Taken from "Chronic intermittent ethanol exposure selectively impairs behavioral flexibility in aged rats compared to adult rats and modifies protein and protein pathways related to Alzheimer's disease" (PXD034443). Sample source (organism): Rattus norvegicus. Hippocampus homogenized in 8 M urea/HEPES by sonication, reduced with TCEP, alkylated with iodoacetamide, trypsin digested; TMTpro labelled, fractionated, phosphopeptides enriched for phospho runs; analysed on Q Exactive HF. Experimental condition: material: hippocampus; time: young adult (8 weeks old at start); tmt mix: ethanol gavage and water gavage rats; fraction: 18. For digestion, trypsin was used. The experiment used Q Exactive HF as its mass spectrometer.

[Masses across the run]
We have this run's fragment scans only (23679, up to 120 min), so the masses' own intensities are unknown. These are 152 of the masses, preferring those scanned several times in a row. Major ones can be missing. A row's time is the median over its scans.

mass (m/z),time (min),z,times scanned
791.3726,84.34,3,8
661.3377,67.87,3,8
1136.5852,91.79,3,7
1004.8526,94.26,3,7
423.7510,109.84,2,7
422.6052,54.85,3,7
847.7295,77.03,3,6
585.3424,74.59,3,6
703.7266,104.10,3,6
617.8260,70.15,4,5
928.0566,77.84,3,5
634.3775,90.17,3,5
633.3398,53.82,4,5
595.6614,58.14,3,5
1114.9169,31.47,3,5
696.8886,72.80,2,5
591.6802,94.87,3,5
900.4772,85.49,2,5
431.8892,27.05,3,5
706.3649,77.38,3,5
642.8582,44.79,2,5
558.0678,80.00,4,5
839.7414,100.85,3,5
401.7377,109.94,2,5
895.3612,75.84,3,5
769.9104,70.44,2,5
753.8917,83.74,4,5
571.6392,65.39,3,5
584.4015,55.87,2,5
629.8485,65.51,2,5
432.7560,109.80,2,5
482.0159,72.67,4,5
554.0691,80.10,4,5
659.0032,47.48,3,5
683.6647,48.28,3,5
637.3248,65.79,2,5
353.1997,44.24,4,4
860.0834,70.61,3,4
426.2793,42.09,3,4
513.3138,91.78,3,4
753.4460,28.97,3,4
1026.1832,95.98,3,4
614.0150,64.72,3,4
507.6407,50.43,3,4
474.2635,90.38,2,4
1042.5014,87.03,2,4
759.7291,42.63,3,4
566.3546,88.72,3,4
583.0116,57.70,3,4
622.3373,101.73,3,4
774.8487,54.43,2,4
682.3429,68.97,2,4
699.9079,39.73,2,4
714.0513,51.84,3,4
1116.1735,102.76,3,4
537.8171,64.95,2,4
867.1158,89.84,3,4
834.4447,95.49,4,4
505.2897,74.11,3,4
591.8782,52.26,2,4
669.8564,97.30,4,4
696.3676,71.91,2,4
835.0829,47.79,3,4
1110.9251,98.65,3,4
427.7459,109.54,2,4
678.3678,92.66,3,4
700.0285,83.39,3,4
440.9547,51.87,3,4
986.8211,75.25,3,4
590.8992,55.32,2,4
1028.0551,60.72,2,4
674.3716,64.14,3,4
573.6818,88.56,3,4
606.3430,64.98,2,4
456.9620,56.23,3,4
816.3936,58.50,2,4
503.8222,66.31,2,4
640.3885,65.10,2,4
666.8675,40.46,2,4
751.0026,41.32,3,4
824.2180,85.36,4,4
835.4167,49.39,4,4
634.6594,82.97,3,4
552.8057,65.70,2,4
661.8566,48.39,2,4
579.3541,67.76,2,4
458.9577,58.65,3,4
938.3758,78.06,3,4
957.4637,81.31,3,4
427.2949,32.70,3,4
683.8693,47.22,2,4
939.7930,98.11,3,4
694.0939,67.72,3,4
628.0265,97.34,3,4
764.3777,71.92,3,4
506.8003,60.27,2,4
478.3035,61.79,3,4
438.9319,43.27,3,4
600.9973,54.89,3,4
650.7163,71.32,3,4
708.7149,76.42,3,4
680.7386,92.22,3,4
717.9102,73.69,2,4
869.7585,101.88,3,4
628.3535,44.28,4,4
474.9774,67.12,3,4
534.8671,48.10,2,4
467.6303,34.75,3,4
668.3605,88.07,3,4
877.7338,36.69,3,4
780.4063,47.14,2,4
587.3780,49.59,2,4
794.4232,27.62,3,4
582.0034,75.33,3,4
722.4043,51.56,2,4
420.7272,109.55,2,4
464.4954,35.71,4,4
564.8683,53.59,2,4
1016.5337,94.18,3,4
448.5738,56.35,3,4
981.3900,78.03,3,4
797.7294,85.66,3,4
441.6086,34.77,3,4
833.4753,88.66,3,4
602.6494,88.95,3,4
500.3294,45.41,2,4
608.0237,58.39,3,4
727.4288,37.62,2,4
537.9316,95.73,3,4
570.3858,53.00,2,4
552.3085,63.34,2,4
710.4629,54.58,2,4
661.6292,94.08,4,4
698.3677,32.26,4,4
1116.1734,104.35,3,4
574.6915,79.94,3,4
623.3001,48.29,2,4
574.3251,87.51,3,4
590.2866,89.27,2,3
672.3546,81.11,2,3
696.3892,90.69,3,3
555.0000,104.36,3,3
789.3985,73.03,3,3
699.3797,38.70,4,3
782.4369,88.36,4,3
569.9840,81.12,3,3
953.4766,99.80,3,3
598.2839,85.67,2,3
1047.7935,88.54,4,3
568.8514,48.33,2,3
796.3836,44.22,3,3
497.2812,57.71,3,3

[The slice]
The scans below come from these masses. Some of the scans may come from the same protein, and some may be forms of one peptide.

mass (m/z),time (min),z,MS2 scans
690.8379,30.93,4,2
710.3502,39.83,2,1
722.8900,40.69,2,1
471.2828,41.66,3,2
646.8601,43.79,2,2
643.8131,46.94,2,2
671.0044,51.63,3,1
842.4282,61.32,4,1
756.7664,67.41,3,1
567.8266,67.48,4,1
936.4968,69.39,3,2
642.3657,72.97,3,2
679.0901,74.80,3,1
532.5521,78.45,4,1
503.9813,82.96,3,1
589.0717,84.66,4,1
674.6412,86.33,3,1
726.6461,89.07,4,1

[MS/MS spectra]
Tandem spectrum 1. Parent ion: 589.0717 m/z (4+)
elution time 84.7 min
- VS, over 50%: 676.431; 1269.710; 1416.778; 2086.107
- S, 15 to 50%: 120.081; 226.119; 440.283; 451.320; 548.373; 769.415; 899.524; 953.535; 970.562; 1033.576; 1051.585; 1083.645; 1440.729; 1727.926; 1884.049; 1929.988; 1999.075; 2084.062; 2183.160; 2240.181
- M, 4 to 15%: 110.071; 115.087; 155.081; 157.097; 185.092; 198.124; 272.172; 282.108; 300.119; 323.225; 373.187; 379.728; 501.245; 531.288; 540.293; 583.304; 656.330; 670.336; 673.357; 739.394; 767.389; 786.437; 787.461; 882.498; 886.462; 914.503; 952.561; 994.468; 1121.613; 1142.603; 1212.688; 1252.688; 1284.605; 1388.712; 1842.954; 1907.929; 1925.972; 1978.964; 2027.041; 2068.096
Peptide matches:
  (tmtpro)-LGPSDYFGEIALLMNRPR (prob. 0.99)
What each peak is:
- 120.081: imm. F
- 272.172: y2
- 282.108: int PSD-H2O
- 300.119: int PSD
- 656.330: y5-NH3
- 673.357: y5
- 769.415: y6-NH3
- 786.437: y6
- 882.498: y7-NH3
- 899.524: y7
- 953.535: y8-NH3
- 970.562: y8
- 1083.645: y9
- 1212.688: y10
- 1252.688: y11-NH3
- 1269.710: y11
- 1416.778: y12

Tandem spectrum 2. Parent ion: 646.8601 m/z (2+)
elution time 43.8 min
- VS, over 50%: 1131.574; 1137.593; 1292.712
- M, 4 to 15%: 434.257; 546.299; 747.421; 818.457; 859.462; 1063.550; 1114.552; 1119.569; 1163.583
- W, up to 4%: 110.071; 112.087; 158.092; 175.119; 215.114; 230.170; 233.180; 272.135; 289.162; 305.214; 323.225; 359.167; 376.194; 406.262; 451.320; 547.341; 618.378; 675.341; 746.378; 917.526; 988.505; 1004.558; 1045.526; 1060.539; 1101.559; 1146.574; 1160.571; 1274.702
Peptide matches:
  (tmtpro)-ELAEAVSGGR (prob. 0.99)
What each peak is:
- 112.087: imm. R-NH3
- 158.092: y1-NH3
- 175.119: y1
- 215.114: y2-NH3
- 272.135: y3-NH3
- 289.162: y3
- 305.214: cleaved tag
- 359.167: y4-NH3
- 376.194: y4
- 406.262: a1
- 434.257: b1
- 546.299: y6
- 547.341: b2
- 618.378: b3
- 675.341: y7
- 746.378: y8
- 747.421: b4
- 818.457: b5
- 859.462: y9
- 917.526: b6
- 1004.558: b7
- 1292.712: precursor

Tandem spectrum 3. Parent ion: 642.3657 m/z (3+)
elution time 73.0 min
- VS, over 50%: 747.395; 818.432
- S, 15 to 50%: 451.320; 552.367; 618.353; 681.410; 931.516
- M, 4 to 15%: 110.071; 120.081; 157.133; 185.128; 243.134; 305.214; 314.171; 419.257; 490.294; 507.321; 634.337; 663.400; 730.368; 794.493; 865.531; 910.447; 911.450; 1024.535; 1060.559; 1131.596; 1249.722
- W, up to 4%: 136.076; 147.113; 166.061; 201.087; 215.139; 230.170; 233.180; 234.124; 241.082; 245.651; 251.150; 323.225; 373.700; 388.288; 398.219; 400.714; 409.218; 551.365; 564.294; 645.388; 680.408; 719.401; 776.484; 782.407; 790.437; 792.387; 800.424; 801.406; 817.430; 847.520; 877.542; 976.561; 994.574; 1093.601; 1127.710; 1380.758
Peptide matches:
  (tmtpro)-NAQEALEAIETK(tmtpro) (prob. 0.99)
What each peak is:
- 157.133: int AL-CO
- 185.128: int AL
- 201.087: int EA
- 215.139: int LE-CO
- 243.134: int LE
- 305.214: cleaved tag
- 314.171: int EAL
- 419.257: b1
- 451.320: y1
- 490.294: b2
- 552.367: y2
- 618.353: b3
- 663.400: y3-H2O
- 681.410: y3
- 719.401: a4
- 730.368: b4-NH3
- 747.395: b4
- 776.484: y4-H2O
- 790.437: a5
- 794.493: y4
- 800.424: b5-H2O
- 801.406: b5-NH3
- 818.432: b5
- 847.520: y5-H2O
- 865.531: y5
- 931.516: b6
- 976.561: y6-H2O
- 994.574: y6
- 1060.559: b7
- 1131.596: b8

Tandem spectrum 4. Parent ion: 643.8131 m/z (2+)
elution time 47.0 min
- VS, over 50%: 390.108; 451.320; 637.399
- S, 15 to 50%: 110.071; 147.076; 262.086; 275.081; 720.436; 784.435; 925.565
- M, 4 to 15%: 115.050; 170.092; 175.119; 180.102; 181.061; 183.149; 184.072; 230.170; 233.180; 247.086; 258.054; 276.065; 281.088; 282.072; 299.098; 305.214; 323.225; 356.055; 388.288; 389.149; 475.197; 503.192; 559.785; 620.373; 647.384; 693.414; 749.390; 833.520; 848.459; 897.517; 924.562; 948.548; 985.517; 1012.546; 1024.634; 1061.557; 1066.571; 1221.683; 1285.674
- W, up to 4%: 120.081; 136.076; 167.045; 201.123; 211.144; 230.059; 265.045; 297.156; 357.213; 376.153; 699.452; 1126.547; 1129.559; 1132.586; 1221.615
Peptide matches:
  NC(cam)DLM(ox)WK(tmtpro) (prob. 0.99)
What each peak is:
- 247.086: a2
- 258.054: b2-NH3
- 275.081: b2
- 276.065: int C(cam)D
- 305.214: cleaved tag
- 376.153: int DLM(ox)
- 389.149: int C(cam)DL
- 390.108: b3
- 451.320: y1
- 475.197: a4
- 503.192: b4
- 620.373: y2-NH3
- 637.399: y2
- 720.436: y3-CH4SO
- 784.435: y3
- 833.520: y4-CH4SO
- 897.517: y4
- 948.548: y5-CH4SO
- 1012.546: y5

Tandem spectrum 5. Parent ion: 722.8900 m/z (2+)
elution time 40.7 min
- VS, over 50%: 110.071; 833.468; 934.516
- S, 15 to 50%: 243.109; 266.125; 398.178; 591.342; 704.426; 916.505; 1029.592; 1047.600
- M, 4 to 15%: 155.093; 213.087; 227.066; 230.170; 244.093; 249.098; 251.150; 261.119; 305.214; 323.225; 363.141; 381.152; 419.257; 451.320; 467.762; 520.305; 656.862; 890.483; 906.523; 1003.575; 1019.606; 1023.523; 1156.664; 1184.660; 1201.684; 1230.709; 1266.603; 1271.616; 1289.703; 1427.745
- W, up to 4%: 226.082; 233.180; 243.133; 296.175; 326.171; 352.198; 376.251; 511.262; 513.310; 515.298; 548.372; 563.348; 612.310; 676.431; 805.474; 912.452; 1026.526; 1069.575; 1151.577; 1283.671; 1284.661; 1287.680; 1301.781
Peptide matches:
  (tmtpro)-NTALETLHQN (prob. 0.99)
What each peak is:
- 110.071: imm. H
- 243.109: y2-H2O
- 243.133: int LE
- 244.093: y2-NH3
- 251.150: int LH
- 261.119: y2
- 266.125: int HQ
- 305.214: cleaved tag
- 352.198: int TLH
- 381.152: y3-NH3
- 398.178: y3
- 419.257: b1
- 511.262: y4
- 520.305: b2
- 563.348: a3
- 591.342: b3
- 612.310: y5
- 656.862: b9 2+
- 676.431: a4
- 704.426: b4
- 805.474: a5
- 833.468: b5
- 906.523: a6
- 916.505: b6-H2O
- 934.516: b6
- 1019.606: a7
- 1026.526: y9
- 1029.592: b7-H2O
- 1047.600: b7
- 1156.664: a8
- 1184.660: b8

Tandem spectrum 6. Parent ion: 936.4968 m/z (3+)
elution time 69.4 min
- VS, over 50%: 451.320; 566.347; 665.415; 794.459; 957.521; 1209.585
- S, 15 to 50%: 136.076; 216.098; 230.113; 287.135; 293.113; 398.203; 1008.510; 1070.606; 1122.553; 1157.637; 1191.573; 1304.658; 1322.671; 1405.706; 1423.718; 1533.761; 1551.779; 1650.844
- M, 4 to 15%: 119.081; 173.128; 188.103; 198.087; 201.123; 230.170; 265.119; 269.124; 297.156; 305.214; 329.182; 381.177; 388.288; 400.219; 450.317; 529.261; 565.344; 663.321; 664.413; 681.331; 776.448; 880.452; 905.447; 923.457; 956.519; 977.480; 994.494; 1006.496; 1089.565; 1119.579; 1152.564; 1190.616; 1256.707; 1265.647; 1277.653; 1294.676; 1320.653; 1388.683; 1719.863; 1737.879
Peptide matches:
  NTALETLHQNSITQVSIYEVDK(tmtpro) (prob. 0.98)
What each peak is:
- 136.076: imm. Y
- 173.128: int SI-CO
- 188.103: a2
- 198.087: b2-H2O
- 201.123: int SI
- 216.098: b2
- 230.113: int TQ
- 265.119: int YE-CO
- 269.124: b3-H2O
- 287.135: b3
- 293.113: int YE
- 305.214: cleaved tag
- 329.182: int TQV
- 400.219: b4
- 451.320: y1
- 529.261: b5
- 566.347: y2
- 665.415: y3
- 776.448: y4-H2O
- 794.459: y4
- 880.452: b8
- 957.521: y5
- 1008.510: b9
- 1070.606: y6
- 1122.553: b10
- 1157.637: y7
- 1191.573: b11-H2O
- 1209.585: b11
- 1256.707: y8
- 1294.676: a12
- 1304.658: b12-H2O
- 1322.671: b12
- 1405.706: b13-H2O
- 1423.718: b13
- 1533.761: b14-H2O
- 1551.779: b14
- 1650.844: b15
- 1719.863: b16-H2O
- 1737.879: b16

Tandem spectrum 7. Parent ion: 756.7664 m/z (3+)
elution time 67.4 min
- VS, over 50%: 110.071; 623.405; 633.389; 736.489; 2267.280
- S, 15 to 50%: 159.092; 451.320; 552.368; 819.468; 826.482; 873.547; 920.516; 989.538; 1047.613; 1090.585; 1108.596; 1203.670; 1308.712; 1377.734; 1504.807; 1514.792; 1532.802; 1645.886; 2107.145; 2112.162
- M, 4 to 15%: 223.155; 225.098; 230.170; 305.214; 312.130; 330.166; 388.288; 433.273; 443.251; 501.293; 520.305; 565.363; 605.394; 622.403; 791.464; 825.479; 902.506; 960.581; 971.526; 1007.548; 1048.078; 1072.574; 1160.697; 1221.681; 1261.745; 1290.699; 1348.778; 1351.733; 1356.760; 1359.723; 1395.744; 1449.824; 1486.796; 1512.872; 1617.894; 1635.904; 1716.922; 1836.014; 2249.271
Peptide matches:
  (tmtpro)-QSIWTSTISSHLATK(tmtpro) (prob. 0.99)
What each peak is:
- 110.071: imm. H
- 159.092: imm. W
- 225.098: int SH
- 305.214: cleaved tag
- 312.130: int SSH
- 433.273: b1
- 451.320: y1
- 520.305: b2
- 552.368: y2
- 605.394: a3
- 623.405: y3
- 633.389: b3
- 736.489: y4
- 819.468: b4
- 873.547: y5
- 902.506: b5-H2O
- 920.516: b5
- 960.581: y6
- 989.538: b6-H2O
- 1007.548: b6
- 1047.613: y7
- 1090.585: b7-H2O
- 1108.596: b7
- 1160.697: y8
- 1203.670: b8-H2O
- 1221.681: b8
- 1261.745: y9
- 1290.699: b9-H2O
- 1308.712: b9
- 1348.778: y10
- 1377.734: b10-H2O
- 1395.744: b10
- 1449.824: y11
- 1504.807: a11
- 1514.792: b11-H2O
- 1532.802: b11
- 1617.894: y12-H2O
- 1635.904: y12
- 1645.886: b12
- 1716.922: b13
- 1836.014: y14

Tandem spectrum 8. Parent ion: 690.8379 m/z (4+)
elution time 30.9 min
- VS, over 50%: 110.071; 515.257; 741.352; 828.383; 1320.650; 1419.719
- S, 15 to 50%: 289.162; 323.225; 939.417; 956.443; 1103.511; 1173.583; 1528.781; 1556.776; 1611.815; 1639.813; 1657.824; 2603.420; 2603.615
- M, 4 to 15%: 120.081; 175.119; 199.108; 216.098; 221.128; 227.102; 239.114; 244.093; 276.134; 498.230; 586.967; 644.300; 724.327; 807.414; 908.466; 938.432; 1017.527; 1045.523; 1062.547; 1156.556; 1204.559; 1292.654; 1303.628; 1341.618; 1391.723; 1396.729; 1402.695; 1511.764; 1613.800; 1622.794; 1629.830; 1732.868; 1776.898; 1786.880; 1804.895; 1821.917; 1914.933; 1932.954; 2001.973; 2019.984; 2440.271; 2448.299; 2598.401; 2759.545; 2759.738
Peptide matches:
  (tmtpro)-NETSATHQFVHTFQSPEPENR (prob. 0.99)
What each peak is:
- 110.071: imm. H
- 120.081: imm. F
- 175.119: y1
- 199.108: int PE-CO
- 216.098: int QS
- 227.102: int PE
- 239.114: int TH
- 244.093: int EN
- 276.134: int QF
- 289.162: y2
- 498.230: y4-NH3
- 515.257: y4
- 644.300: y5
- 724.327: y6-NH3
- 741.352: y6
- 807.414: b5
- 828.383: y7
- 908.466: b6
- 938.432: y8-H2O
- 939.417: y8-NH3
- 956.443: y8
- 1017.527: a7
- 1045.523: b7
- 1103.511: y9
- 1156.556: b8-NH3
- 1173.583: b8
- 1204.559: y10
- 1292.654: a9
- 1303.628: b9-NH3
- 1320.650: b9
- 1341.618: y11
- 1391.723: a10
- 1402.695: b10-NH3
- 1419.719: b10
- 1528.781: a11
- 1556.776: b11
- 1629.830: a12
- 1639.813: b12-H2O
- 1657.824: b12
- 1776.898: a13
- 1786.880: b13-H2O
- 1804.895: b13
- 1914.933: b14-H2O
- 1932.954: b14
- 2001.973: b15-H2O
- 2019.984: b15

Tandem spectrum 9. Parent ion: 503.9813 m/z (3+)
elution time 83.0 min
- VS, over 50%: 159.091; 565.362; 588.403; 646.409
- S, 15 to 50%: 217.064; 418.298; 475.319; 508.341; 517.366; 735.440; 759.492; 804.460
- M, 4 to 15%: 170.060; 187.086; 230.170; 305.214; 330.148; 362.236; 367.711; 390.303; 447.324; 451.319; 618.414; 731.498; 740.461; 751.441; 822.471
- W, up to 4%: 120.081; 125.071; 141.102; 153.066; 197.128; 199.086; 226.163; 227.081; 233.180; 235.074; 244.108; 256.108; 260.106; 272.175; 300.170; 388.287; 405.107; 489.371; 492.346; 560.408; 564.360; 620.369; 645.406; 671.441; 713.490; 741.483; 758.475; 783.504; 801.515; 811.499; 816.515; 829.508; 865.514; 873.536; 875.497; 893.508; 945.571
Peptide matches:
  (tmtpro)-LVELWGGK(tmtpro) (prob. 0.99)
What each peak is:
- 159.091: imm. W
- 226.163: y1 2+
- 244.108: int WG
- 272.175: int LW-CO
- 300.170: int LW
- 305.214: cleaved tag
- 367.711: y4-NH3 2+
- 390.303: a1
- 418.298: b1
- 451.319: y1
- 489.371: a2
- 508.341: y2
- 517.366: b2
- 565.362: y3
- 618.414: a3
- 646.409: b3
- 731.498: a4
- 741.483: b4-H2O
- 751.441: y4
- 759.492: b4
- 945.571: b5

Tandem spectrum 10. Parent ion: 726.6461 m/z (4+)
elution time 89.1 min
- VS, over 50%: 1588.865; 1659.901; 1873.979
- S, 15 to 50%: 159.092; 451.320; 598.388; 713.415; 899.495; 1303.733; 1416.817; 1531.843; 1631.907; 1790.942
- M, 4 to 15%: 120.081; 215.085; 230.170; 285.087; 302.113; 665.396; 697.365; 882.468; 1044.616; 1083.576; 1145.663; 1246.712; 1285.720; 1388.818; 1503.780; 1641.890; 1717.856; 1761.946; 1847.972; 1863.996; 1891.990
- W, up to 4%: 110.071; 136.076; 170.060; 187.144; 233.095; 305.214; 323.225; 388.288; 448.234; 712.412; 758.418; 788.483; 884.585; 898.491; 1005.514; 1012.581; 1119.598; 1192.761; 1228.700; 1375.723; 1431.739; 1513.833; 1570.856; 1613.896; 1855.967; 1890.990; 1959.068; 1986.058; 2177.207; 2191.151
Peptide matches:
  (tmtpro)-K(tmtpro)FC(cam)TTGIDGAMTIWDFK(tmtpro) (prob. 0.99)
What each peak is:
- 120.081: imm. F
- 159.092: imm. W
- 215.085: int MT-H2O
- 233.095: int MT
- 302.113: int WD
- 305.214: cleaved tag
- 451.320: y1
- 598.388: y2
- 713.415: y3
- 882.468: y4-NH3
- 884.585: b2
- 899.495: y4
- 1012.581: y5
- 1044.616: b3
- 1145.663: b4
- 1228.700: b5-H2O
- 1246.712: b5
- 1285.720: b6-H2O
- 1303.733: b6
- 1388.818: a7
- 1416.817: b7
- 1513.833: b8-H2O
- 1531.843: b8
- 1570.856: b9-H2O
- 1588.865: b9
- 1631.907: a10
- 1641.890: b10-H2O
- 1659.901: b10
- 1790.942: b11
- 1863.996: a12
- 1873.979: b12-H2O
- 1891.990: b12
- 2191.151: b14

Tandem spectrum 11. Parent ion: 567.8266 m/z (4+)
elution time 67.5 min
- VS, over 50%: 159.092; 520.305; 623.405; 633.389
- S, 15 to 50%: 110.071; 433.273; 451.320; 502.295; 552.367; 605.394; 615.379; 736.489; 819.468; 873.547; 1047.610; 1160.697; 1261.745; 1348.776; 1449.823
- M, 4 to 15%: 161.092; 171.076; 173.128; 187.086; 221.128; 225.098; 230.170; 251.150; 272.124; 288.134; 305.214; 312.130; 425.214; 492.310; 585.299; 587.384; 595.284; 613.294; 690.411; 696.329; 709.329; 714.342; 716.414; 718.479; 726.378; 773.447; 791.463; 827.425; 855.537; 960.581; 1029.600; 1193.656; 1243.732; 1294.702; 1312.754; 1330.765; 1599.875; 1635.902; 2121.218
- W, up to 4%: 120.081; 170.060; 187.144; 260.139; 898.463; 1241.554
Same neutral mass as scan 7, at another charge and at about the same time. Recurring here: that scan's y5, y6, y7, y8, y9, y10, y11 and y12.
Peptide matches:
  (tmtpro)-QSIWTSTISSHLATK(tmtpro) (prob. 0.99)
What each peak is:
- 110.071: imm. H
- 159.092: imm. W
- 225.098: int SH
- 251.150: int HL
- 260.139: int WT-CO
- 288.134: int WT
- 305.214: cleaved tag
- 312.130: int SSH
- 425.214: int ISSH
- 433.273: b1
- 451.320: y1
- 492.310: a2
- 502.295: b2-H2O
- 520.305: b2
- 552.367: y2
- 605.394: a3
- 615.379: b3-H2O
- 623.405: y3
- 633.389: b3
- 716.414: y11-H2O 2+
- 718.479: y4-H2O
- 736.489: y4
- 819.468: b4
- 855.537: y5-H2O
- 873.547: y5
- 960.581: y6
- 1029.600: y7-H2O
- 1047.610: y7
- 1160.697: y8
- 1243.732: y9-H2O
- 1261.745: y9
- 1330.765: y10-H2O
- 1348.776: y10
- 1449.823: y11
- 1635.902: y12

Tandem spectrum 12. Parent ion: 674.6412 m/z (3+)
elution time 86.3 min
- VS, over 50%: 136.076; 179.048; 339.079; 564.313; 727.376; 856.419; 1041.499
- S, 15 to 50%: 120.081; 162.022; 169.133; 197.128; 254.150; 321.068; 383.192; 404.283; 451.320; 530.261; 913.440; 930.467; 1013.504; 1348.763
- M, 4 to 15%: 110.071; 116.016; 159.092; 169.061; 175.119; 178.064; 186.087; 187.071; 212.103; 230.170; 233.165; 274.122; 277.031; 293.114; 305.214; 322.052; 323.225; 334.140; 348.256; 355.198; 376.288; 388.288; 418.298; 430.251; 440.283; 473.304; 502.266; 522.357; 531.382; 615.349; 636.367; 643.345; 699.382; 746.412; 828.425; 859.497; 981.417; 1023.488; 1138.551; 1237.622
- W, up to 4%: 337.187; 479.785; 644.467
Peptide matches:
  (tmtpro)-VC(cam)YEGQPVGEFIC(cam)C(cam) (prob. 0.99)
What each peak is:
- 120.081: imm. F
- 136.076: imm. Y
- 169.061: int EG-H2O
- 169.133: int PV-CO
- 179.048: y1
- 186.087: int GQ
- 187.071: int EG
- 197.128: int PV
- 254.150: int PVG
- 274.122: int IC(cam)
- 293.114: int YE
- 305.214: cleaved tag
- 321.068: y2-H2O
- 334.140: int GEF
- 339.079: y2
- 376.288: a1
- 383.192: int PVGE
- 404.283: b1
- 530.261: int PVGEF
- 564.313: b2
- 643.345: int PVGEFI
- 699.382: a3
- 727.376: b3
- 828.425: a4
- 856.419: b4
- 913.440: b5
- 981.417: y8
- 1013.504: a6
- 1023.488: b6-H2O
- 1041.499: b6
- 1138.551: b7
- 1237.622: b8

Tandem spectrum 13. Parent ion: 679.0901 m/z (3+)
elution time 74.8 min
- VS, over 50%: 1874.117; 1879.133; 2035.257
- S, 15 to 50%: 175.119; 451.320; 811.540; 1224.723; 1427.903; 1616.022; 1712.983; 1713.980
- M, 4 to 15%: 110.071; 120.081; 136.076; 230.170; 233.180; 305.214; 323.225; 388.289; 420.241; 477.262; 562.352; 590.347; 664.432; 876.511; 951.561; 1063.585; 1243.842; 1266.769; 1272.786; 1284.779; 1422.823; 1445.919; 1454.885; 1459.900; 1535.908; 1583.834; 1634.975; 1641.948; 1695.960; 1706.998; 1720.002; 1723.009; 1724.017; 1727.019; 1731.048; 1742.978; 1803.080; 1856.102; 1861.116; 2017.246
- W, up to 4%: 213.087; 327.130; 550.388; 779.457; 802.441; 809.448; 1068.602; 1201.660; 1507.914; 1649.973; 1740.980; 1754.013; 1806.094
Peptide matches:
  (tmtpro)-DGIW(ox)K(tmtpro)PTLVILR (prob. 0.90)
What each peak is:
- 175.119: y1
- 305.214: cleaved tag
- 420.241: b1
- 477.262: b2
- 562.352: a3
- 590.347: b3
- 811.540: y7
- 1224.723: b5
- 1243.842: y8
- 1422.823: b7
- 1427.903: y9-H2O
- 1445.919: y9
- 1507.914: a8
- 1535.908: b8
- 1616.022: y11
- 1634.975: b9
- 2035.257: precursor

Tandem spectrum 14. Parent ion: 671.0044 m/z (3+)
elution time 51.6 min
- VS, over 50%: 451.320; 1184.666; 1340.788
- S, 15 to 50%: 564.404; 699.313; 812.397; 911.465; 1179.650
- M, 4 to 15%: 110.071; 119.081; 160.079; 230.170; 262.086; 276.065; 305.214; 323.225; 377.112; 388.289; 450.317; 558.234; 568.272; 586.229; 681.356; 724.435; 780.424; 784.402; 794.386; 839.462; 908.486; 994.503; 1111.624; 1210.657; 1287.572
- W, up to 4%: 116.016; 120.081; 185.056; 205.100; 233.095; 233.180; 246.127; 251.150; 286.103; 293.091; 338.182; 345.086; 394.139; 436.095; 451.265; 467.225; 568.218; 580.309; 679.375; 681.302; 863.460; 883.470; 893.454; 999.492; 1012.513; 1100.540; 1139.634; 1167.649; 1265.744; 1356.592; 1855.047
Peptide matches:
  MTESHLLVTC(cam)DC(cam)LK(tmtpro) (prob. 0.99)
What each peak is:
- 110.071: imm. H
- 205.100: a2
- 233.095: b2
- 251.150: int HL
- 262.086: int TC(cam)
- 276.065: int C(cam)D
- 305.214: cleaved tag
- 338.182: int SHL
- 377.112: int TC(cam)D
- 436.095: int C(cam)DC(cam)
- 451.265: int SHLL
- 451.320: y1
- 467.225: int ESHL
- 558.234: a5
- 564.404: y2
- 568.218: b5-H2O
- 586.229: b5
- 681.302: b6-H2O
- 699.313: b6
- 724.435: y3
- 784.402: a7
- 794.386: b7-H2O
- 812.397: b7
- 839.462: y4
- 883.470: a8
- 893.454: b8-H2O
- 911.465: b8
- 994.503: b9-H2O
- 999.492: y5
- 1012.513: b9
- 1100.540: y6
- 1287.572: b11

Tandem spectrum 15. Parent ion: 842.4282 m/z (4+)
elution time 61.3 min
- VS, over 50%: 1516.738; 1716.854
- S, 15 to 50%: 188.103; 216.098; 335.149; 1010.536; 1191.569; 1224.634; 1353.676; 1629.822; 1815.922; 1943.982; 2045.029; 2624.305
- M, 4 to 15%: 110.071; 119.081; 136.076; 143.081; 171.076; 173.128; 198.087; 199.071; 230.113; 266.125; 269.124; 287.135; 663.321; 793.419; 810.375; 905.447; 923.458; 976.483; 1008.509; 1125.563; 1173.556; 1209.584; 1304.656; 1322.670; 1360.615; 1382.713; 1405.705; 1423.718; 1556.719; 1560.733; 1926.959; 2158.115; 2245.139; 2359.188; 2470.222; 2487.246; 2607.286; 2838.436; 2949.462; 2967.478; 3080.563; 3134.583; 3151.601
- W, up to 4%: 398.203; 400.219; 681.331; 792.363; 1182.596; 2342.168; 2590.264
Against scan 6, this peptide measures about 559.22 Da heavier. Recurring here: scan 6's b2, b3, b4, b9, b11, b12 and b13. Moved by the same mass: scan 6's y1 to 1010.536 (y5 here), y2 to 1125.563 (y6 here), y3 to 1224.634 (y7 here), y4 to 1353.676 (y8 here), y5 to 1516.738 (y9 here).
Peptide matches:
  NTALETLHQNSITQVSIYEVDK(tmtpro)QDC(cam)R (prob. 0.99)
What each peak is:
- 110.071: imm. H
- 136.076: imm. Y
- 188.103: a2
- 198.087: b2-H2O
- 199.071: b2-NH3
- 216.098: b2
- 230.113: int TQ
- 266.125: int HQ
- 269.124: b3-H2O
- 287.135: b3
- 335.149: y2
- 400.219: b4
- 1008.509: b9
- 1010.536: y5
- 1125.563: y6
- 1191.569: b11-H2O
- 1209.584: b11
- 1224.634: y7
- 1304.656: b12-H2O
- 1322.670: b12
- 1353.676: y8
- 1405.705: b13-H2O
- 1423.718: b13
- 1516.738: y9
- 1629.822: y10
- 1716.854: y11
- 1815.922: y12
- 1926.959: y13-NH3
- 1943.982: y13
- 2045.029: y14
- 2158.115: y15
- 2245.139: y16
- 2342.168: y17-NH3
- 2359.188: y17
- 2470.222: y18-NH3
- 2487.246: y18
- 2607.286: y19-NH3
- 2624.305: y19
- 2838.436: y21
- 2949.462: y22-H2O
- 2967.478: y22
- 3080.563: y23
- 3134.583: y24-NH3
- 3151.601: y24

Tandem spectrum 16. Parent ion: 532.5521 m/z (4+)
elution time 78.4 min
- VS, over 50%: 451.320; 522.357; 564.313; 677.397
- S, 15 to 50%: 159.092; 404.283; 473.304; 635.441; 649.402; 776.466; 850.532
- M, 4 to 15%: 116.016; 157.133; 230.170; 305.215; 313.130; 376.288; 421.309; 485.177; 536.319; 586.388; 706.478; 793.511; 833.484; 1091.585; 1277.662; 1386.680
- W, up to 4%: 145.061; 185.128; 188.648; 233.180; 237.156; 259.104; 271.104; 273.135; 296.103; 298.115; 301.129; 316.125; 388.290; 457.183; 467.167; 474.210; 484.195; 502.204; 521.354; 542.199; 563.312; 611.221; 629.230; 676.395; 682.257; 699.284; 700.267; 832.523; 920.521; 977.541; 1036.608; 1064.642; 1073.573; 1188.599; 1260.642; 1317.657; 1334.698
Peptide matches:
  (tmtpro)-VC(cam)IVGSGNWGSAIAK(tmtpro) (prob. 0.99)
What each peak is:
- 145.061: int GS
- 157.133: int AI-CO
- 159.092: imm. W
- 185.128: int AI
- 259.104: int SGN
- 273.135: int NW-CO
- 301.129: int NW
- 305.215: cleaved tag
- 316.125: int GSGN
- 376.288: a1
- 404.283: b1
- 451.320: y1
- 522.357: y2
- 536.319: a2
- 564.313: b2
- 635.441: y3
- 649.402: a3
- 677.397: b3
- 706.478: y4
- 776.466: b4
- 793.511: y5
- 832.523: y6-H2O
- 833.484: b5
- 850.532: y6
- 920.521: b6
- 977.541: b7
- 1036.608: y7
- 1073.573: b8-H2O
- 1091.585: b8
- 1260.642: b9-NH3
- 1277.662: b9
- 1317.657: b10-NH3

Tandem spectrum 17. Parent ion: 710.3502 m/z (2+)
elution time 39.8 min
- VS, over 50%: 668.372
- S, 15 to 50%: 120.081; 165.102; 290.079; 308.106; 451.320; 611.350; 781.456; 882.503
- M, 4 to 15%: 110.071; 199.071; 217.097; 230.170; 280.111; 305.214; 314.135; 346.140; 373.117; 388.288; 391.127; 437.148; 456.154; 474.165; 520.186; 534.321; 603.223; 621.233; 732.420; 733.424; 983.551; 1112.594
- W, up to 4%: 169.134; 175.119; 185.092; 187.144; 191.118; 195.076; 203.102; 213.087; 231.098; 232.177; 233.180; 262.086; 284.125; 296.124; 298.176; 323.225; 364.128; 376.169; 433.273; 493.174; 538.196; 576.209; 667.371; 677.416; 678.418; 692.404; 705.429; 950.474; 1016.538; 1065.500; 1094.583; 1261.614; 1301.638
Peptide matches:
  FC(cam)ETTIGC(cam)K(tmtpro) (prob. 0.99)
What each peak is:
- 120.081: imm. F
- 185.092: int TT-H2O
- 203.102: int TT
- 213.087: int ET-H2O
- 231.098: int ET
- 262.086: int C(cam)E-CO
- 280.111: a2
- 290.079: int C(cam)E
- 305.214: cleaved tag
- 308.106: b2
- 373.117: int C(cam)ET-H2O
- 391.127: int C(cam)ET
- 437.148: b3
- 451.320: y1
- 520.186: b4-H2O
- 538.196: b4
- 611.350: y2
- 621.233: b5-H2O
- 668.372: y3
- 781.456: y4
- 882.503: y5
- 983.551: y6
- 1094.583: y7-H2O
- 1112.594: y7

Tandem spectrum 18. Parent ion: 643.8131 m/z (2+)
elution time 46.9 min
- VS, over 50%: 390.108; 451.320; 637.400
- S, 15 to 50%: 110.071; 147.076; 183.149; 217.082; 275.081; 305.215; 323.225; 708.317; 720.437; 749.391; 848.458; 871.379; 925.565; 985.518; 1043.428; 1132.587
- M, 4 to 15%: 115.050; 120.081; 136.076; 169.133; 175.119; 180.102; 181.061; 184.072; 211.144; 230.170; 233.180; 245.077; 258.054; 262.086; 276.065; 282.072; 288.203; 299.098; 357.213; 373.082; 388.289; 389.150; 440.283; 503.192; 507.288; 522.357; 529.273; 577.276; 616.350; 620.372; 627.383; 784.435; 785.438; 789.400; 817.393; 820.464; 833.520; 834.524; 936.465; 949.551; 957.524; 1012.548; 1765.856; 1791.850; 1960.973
Same precursor as scan 4 and at about the same time. Shared peaks include scan 4's b2, b3, b4, y1, y2, y3 and y5.
Peptide matches:
  NC(cam)DLM(ox)WK(tmtpro) (prob. 0.99)
What each peak is:
- 258.054: b2-NH3
- 275.081: b2
- 305.215: cleaved tag
- 373.082: b3-NH3
- 389.150: int C(cam)DL
- 390.108: b3
- 451.320: y1
- 503.192: b4
- 620.372: y2-NH3
- 637.400: y2
- 720.437: y3-CH4SO
- 784.435: y3
- 785.438: y3 isotope
- 833.520: y4-CH4SO
- 1012.548: y5

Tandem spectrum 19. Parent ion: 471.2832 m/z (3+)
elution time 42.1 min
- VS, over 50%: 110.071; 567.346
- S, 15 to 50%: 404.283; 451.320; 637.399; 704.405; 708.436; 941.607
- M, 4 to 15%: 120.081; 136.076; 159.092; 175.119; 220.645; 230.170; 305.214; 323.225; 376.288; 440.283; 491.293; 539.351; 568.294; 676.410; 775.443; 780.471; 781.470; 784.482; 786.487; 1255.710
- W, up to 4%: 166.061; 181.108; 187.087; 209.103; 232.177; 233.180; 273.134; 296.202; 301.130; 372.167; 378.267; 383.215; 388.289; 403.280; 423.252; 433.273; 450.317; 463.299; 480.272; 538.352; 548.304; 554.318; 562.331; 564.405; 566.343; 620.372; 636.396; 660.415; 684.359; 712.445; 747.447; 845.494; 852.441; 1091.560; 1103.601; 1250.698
Peptide matches: no reliable match

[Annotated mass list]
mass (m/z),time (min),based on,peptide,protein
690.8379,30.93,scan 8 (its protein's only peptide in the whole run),(tmtpro)-NETSATHQFVHTFQSPEPENR,Lmbrd2 (rests on one peptide)
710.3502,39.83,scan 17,FC(cam)ETTIGC(cam)K(tmtpro),Gpd1
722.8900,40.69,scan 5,(tmtpro)-NTALETLHQN,Arpc1a
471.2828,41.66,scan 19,unknown,-
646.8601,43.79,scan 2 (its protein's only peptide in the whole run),(tmtpro)-ELAEAVSGGR,Uba2 (rests on one peptide)
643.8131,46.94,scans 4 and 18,NC(cam)DLM(ox)WK(tmtpro),Qdpr
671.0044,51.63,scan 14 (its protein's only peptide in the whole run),MTESHLLVTC(cam)DC(cam)LK(tmtpro),Appl1 (rests on one peptide)
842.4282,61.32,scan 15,NTALETLHQNSITQVSIYEVDK(tmtpro)QDC(cam)R,Arpc1a
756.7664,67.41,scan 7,(tmtpro)-QSIWTSTISSHLATK(tmtpro),Qdpr
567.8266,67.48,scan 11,(tmtpro)-QSIWTSTISSHLATK(tmtpro),Qdpr
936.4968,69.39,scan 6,NTALETLHQNSITQVSIYEVDK(tmtpro),Arpc1a
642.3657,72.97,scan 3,(tmtpro)-NAQEALEAIETK(tmtpro),Xpot
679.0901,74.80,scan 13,(tmtpro)-DGIW(ox)K(tmtpro)PTLVILR,Arpc1a
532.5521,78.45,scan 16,(tmtpro)-VC(cam)IVGSGNWGSAIAK(tmtpro),Gpd1
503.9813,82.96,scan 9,(tmtpro)-LVELWGGK(tmtpro),Xpot
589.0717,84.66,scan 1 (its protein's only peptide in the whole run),(tmtpro)-LGPSDYFGEIALLMNRPR,Prkar1a (rests on one peptide)
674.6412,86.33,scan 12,(tmtpro)-VC(cam)YEGQPVGEFIC(cam)C(cam),Gpd1
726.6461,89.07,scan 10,(tmtpro)-K(tmtpro)FC(cam)TTGIDGAMTIWDFK(tmtpro),Arpc1a

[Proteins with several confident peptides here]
- Scans 3 and 9: 2 peptides of Exportin-T (Xpot, A0A8I5ZT11). These scans cover residues 317-328 and 852-859 of its 962 residues.
- Scans 4, 7, 11 and 18: 2 peptides of Dihydropteridine reductase (Qdpr, P11348). These scans cover residues 100-121 of its 241 residues.
- Scans 5, 6, 10, 13 and 15: 5 peptides of Actin-related protein 2/3 complex subunit 1A (Arpc1a, Q99PD4). These scans cover residues 83-94 and 316-358 of its 370 residues.
- Scans 12, 16 and 17: 3 peptides of Glycerol-3-phosphate dehydrogenase [NAD(+)], cytoplasmic (Gpd1, O35077). These scans cover residues 6-20, 161-169 and 328-341 of its 349 residues.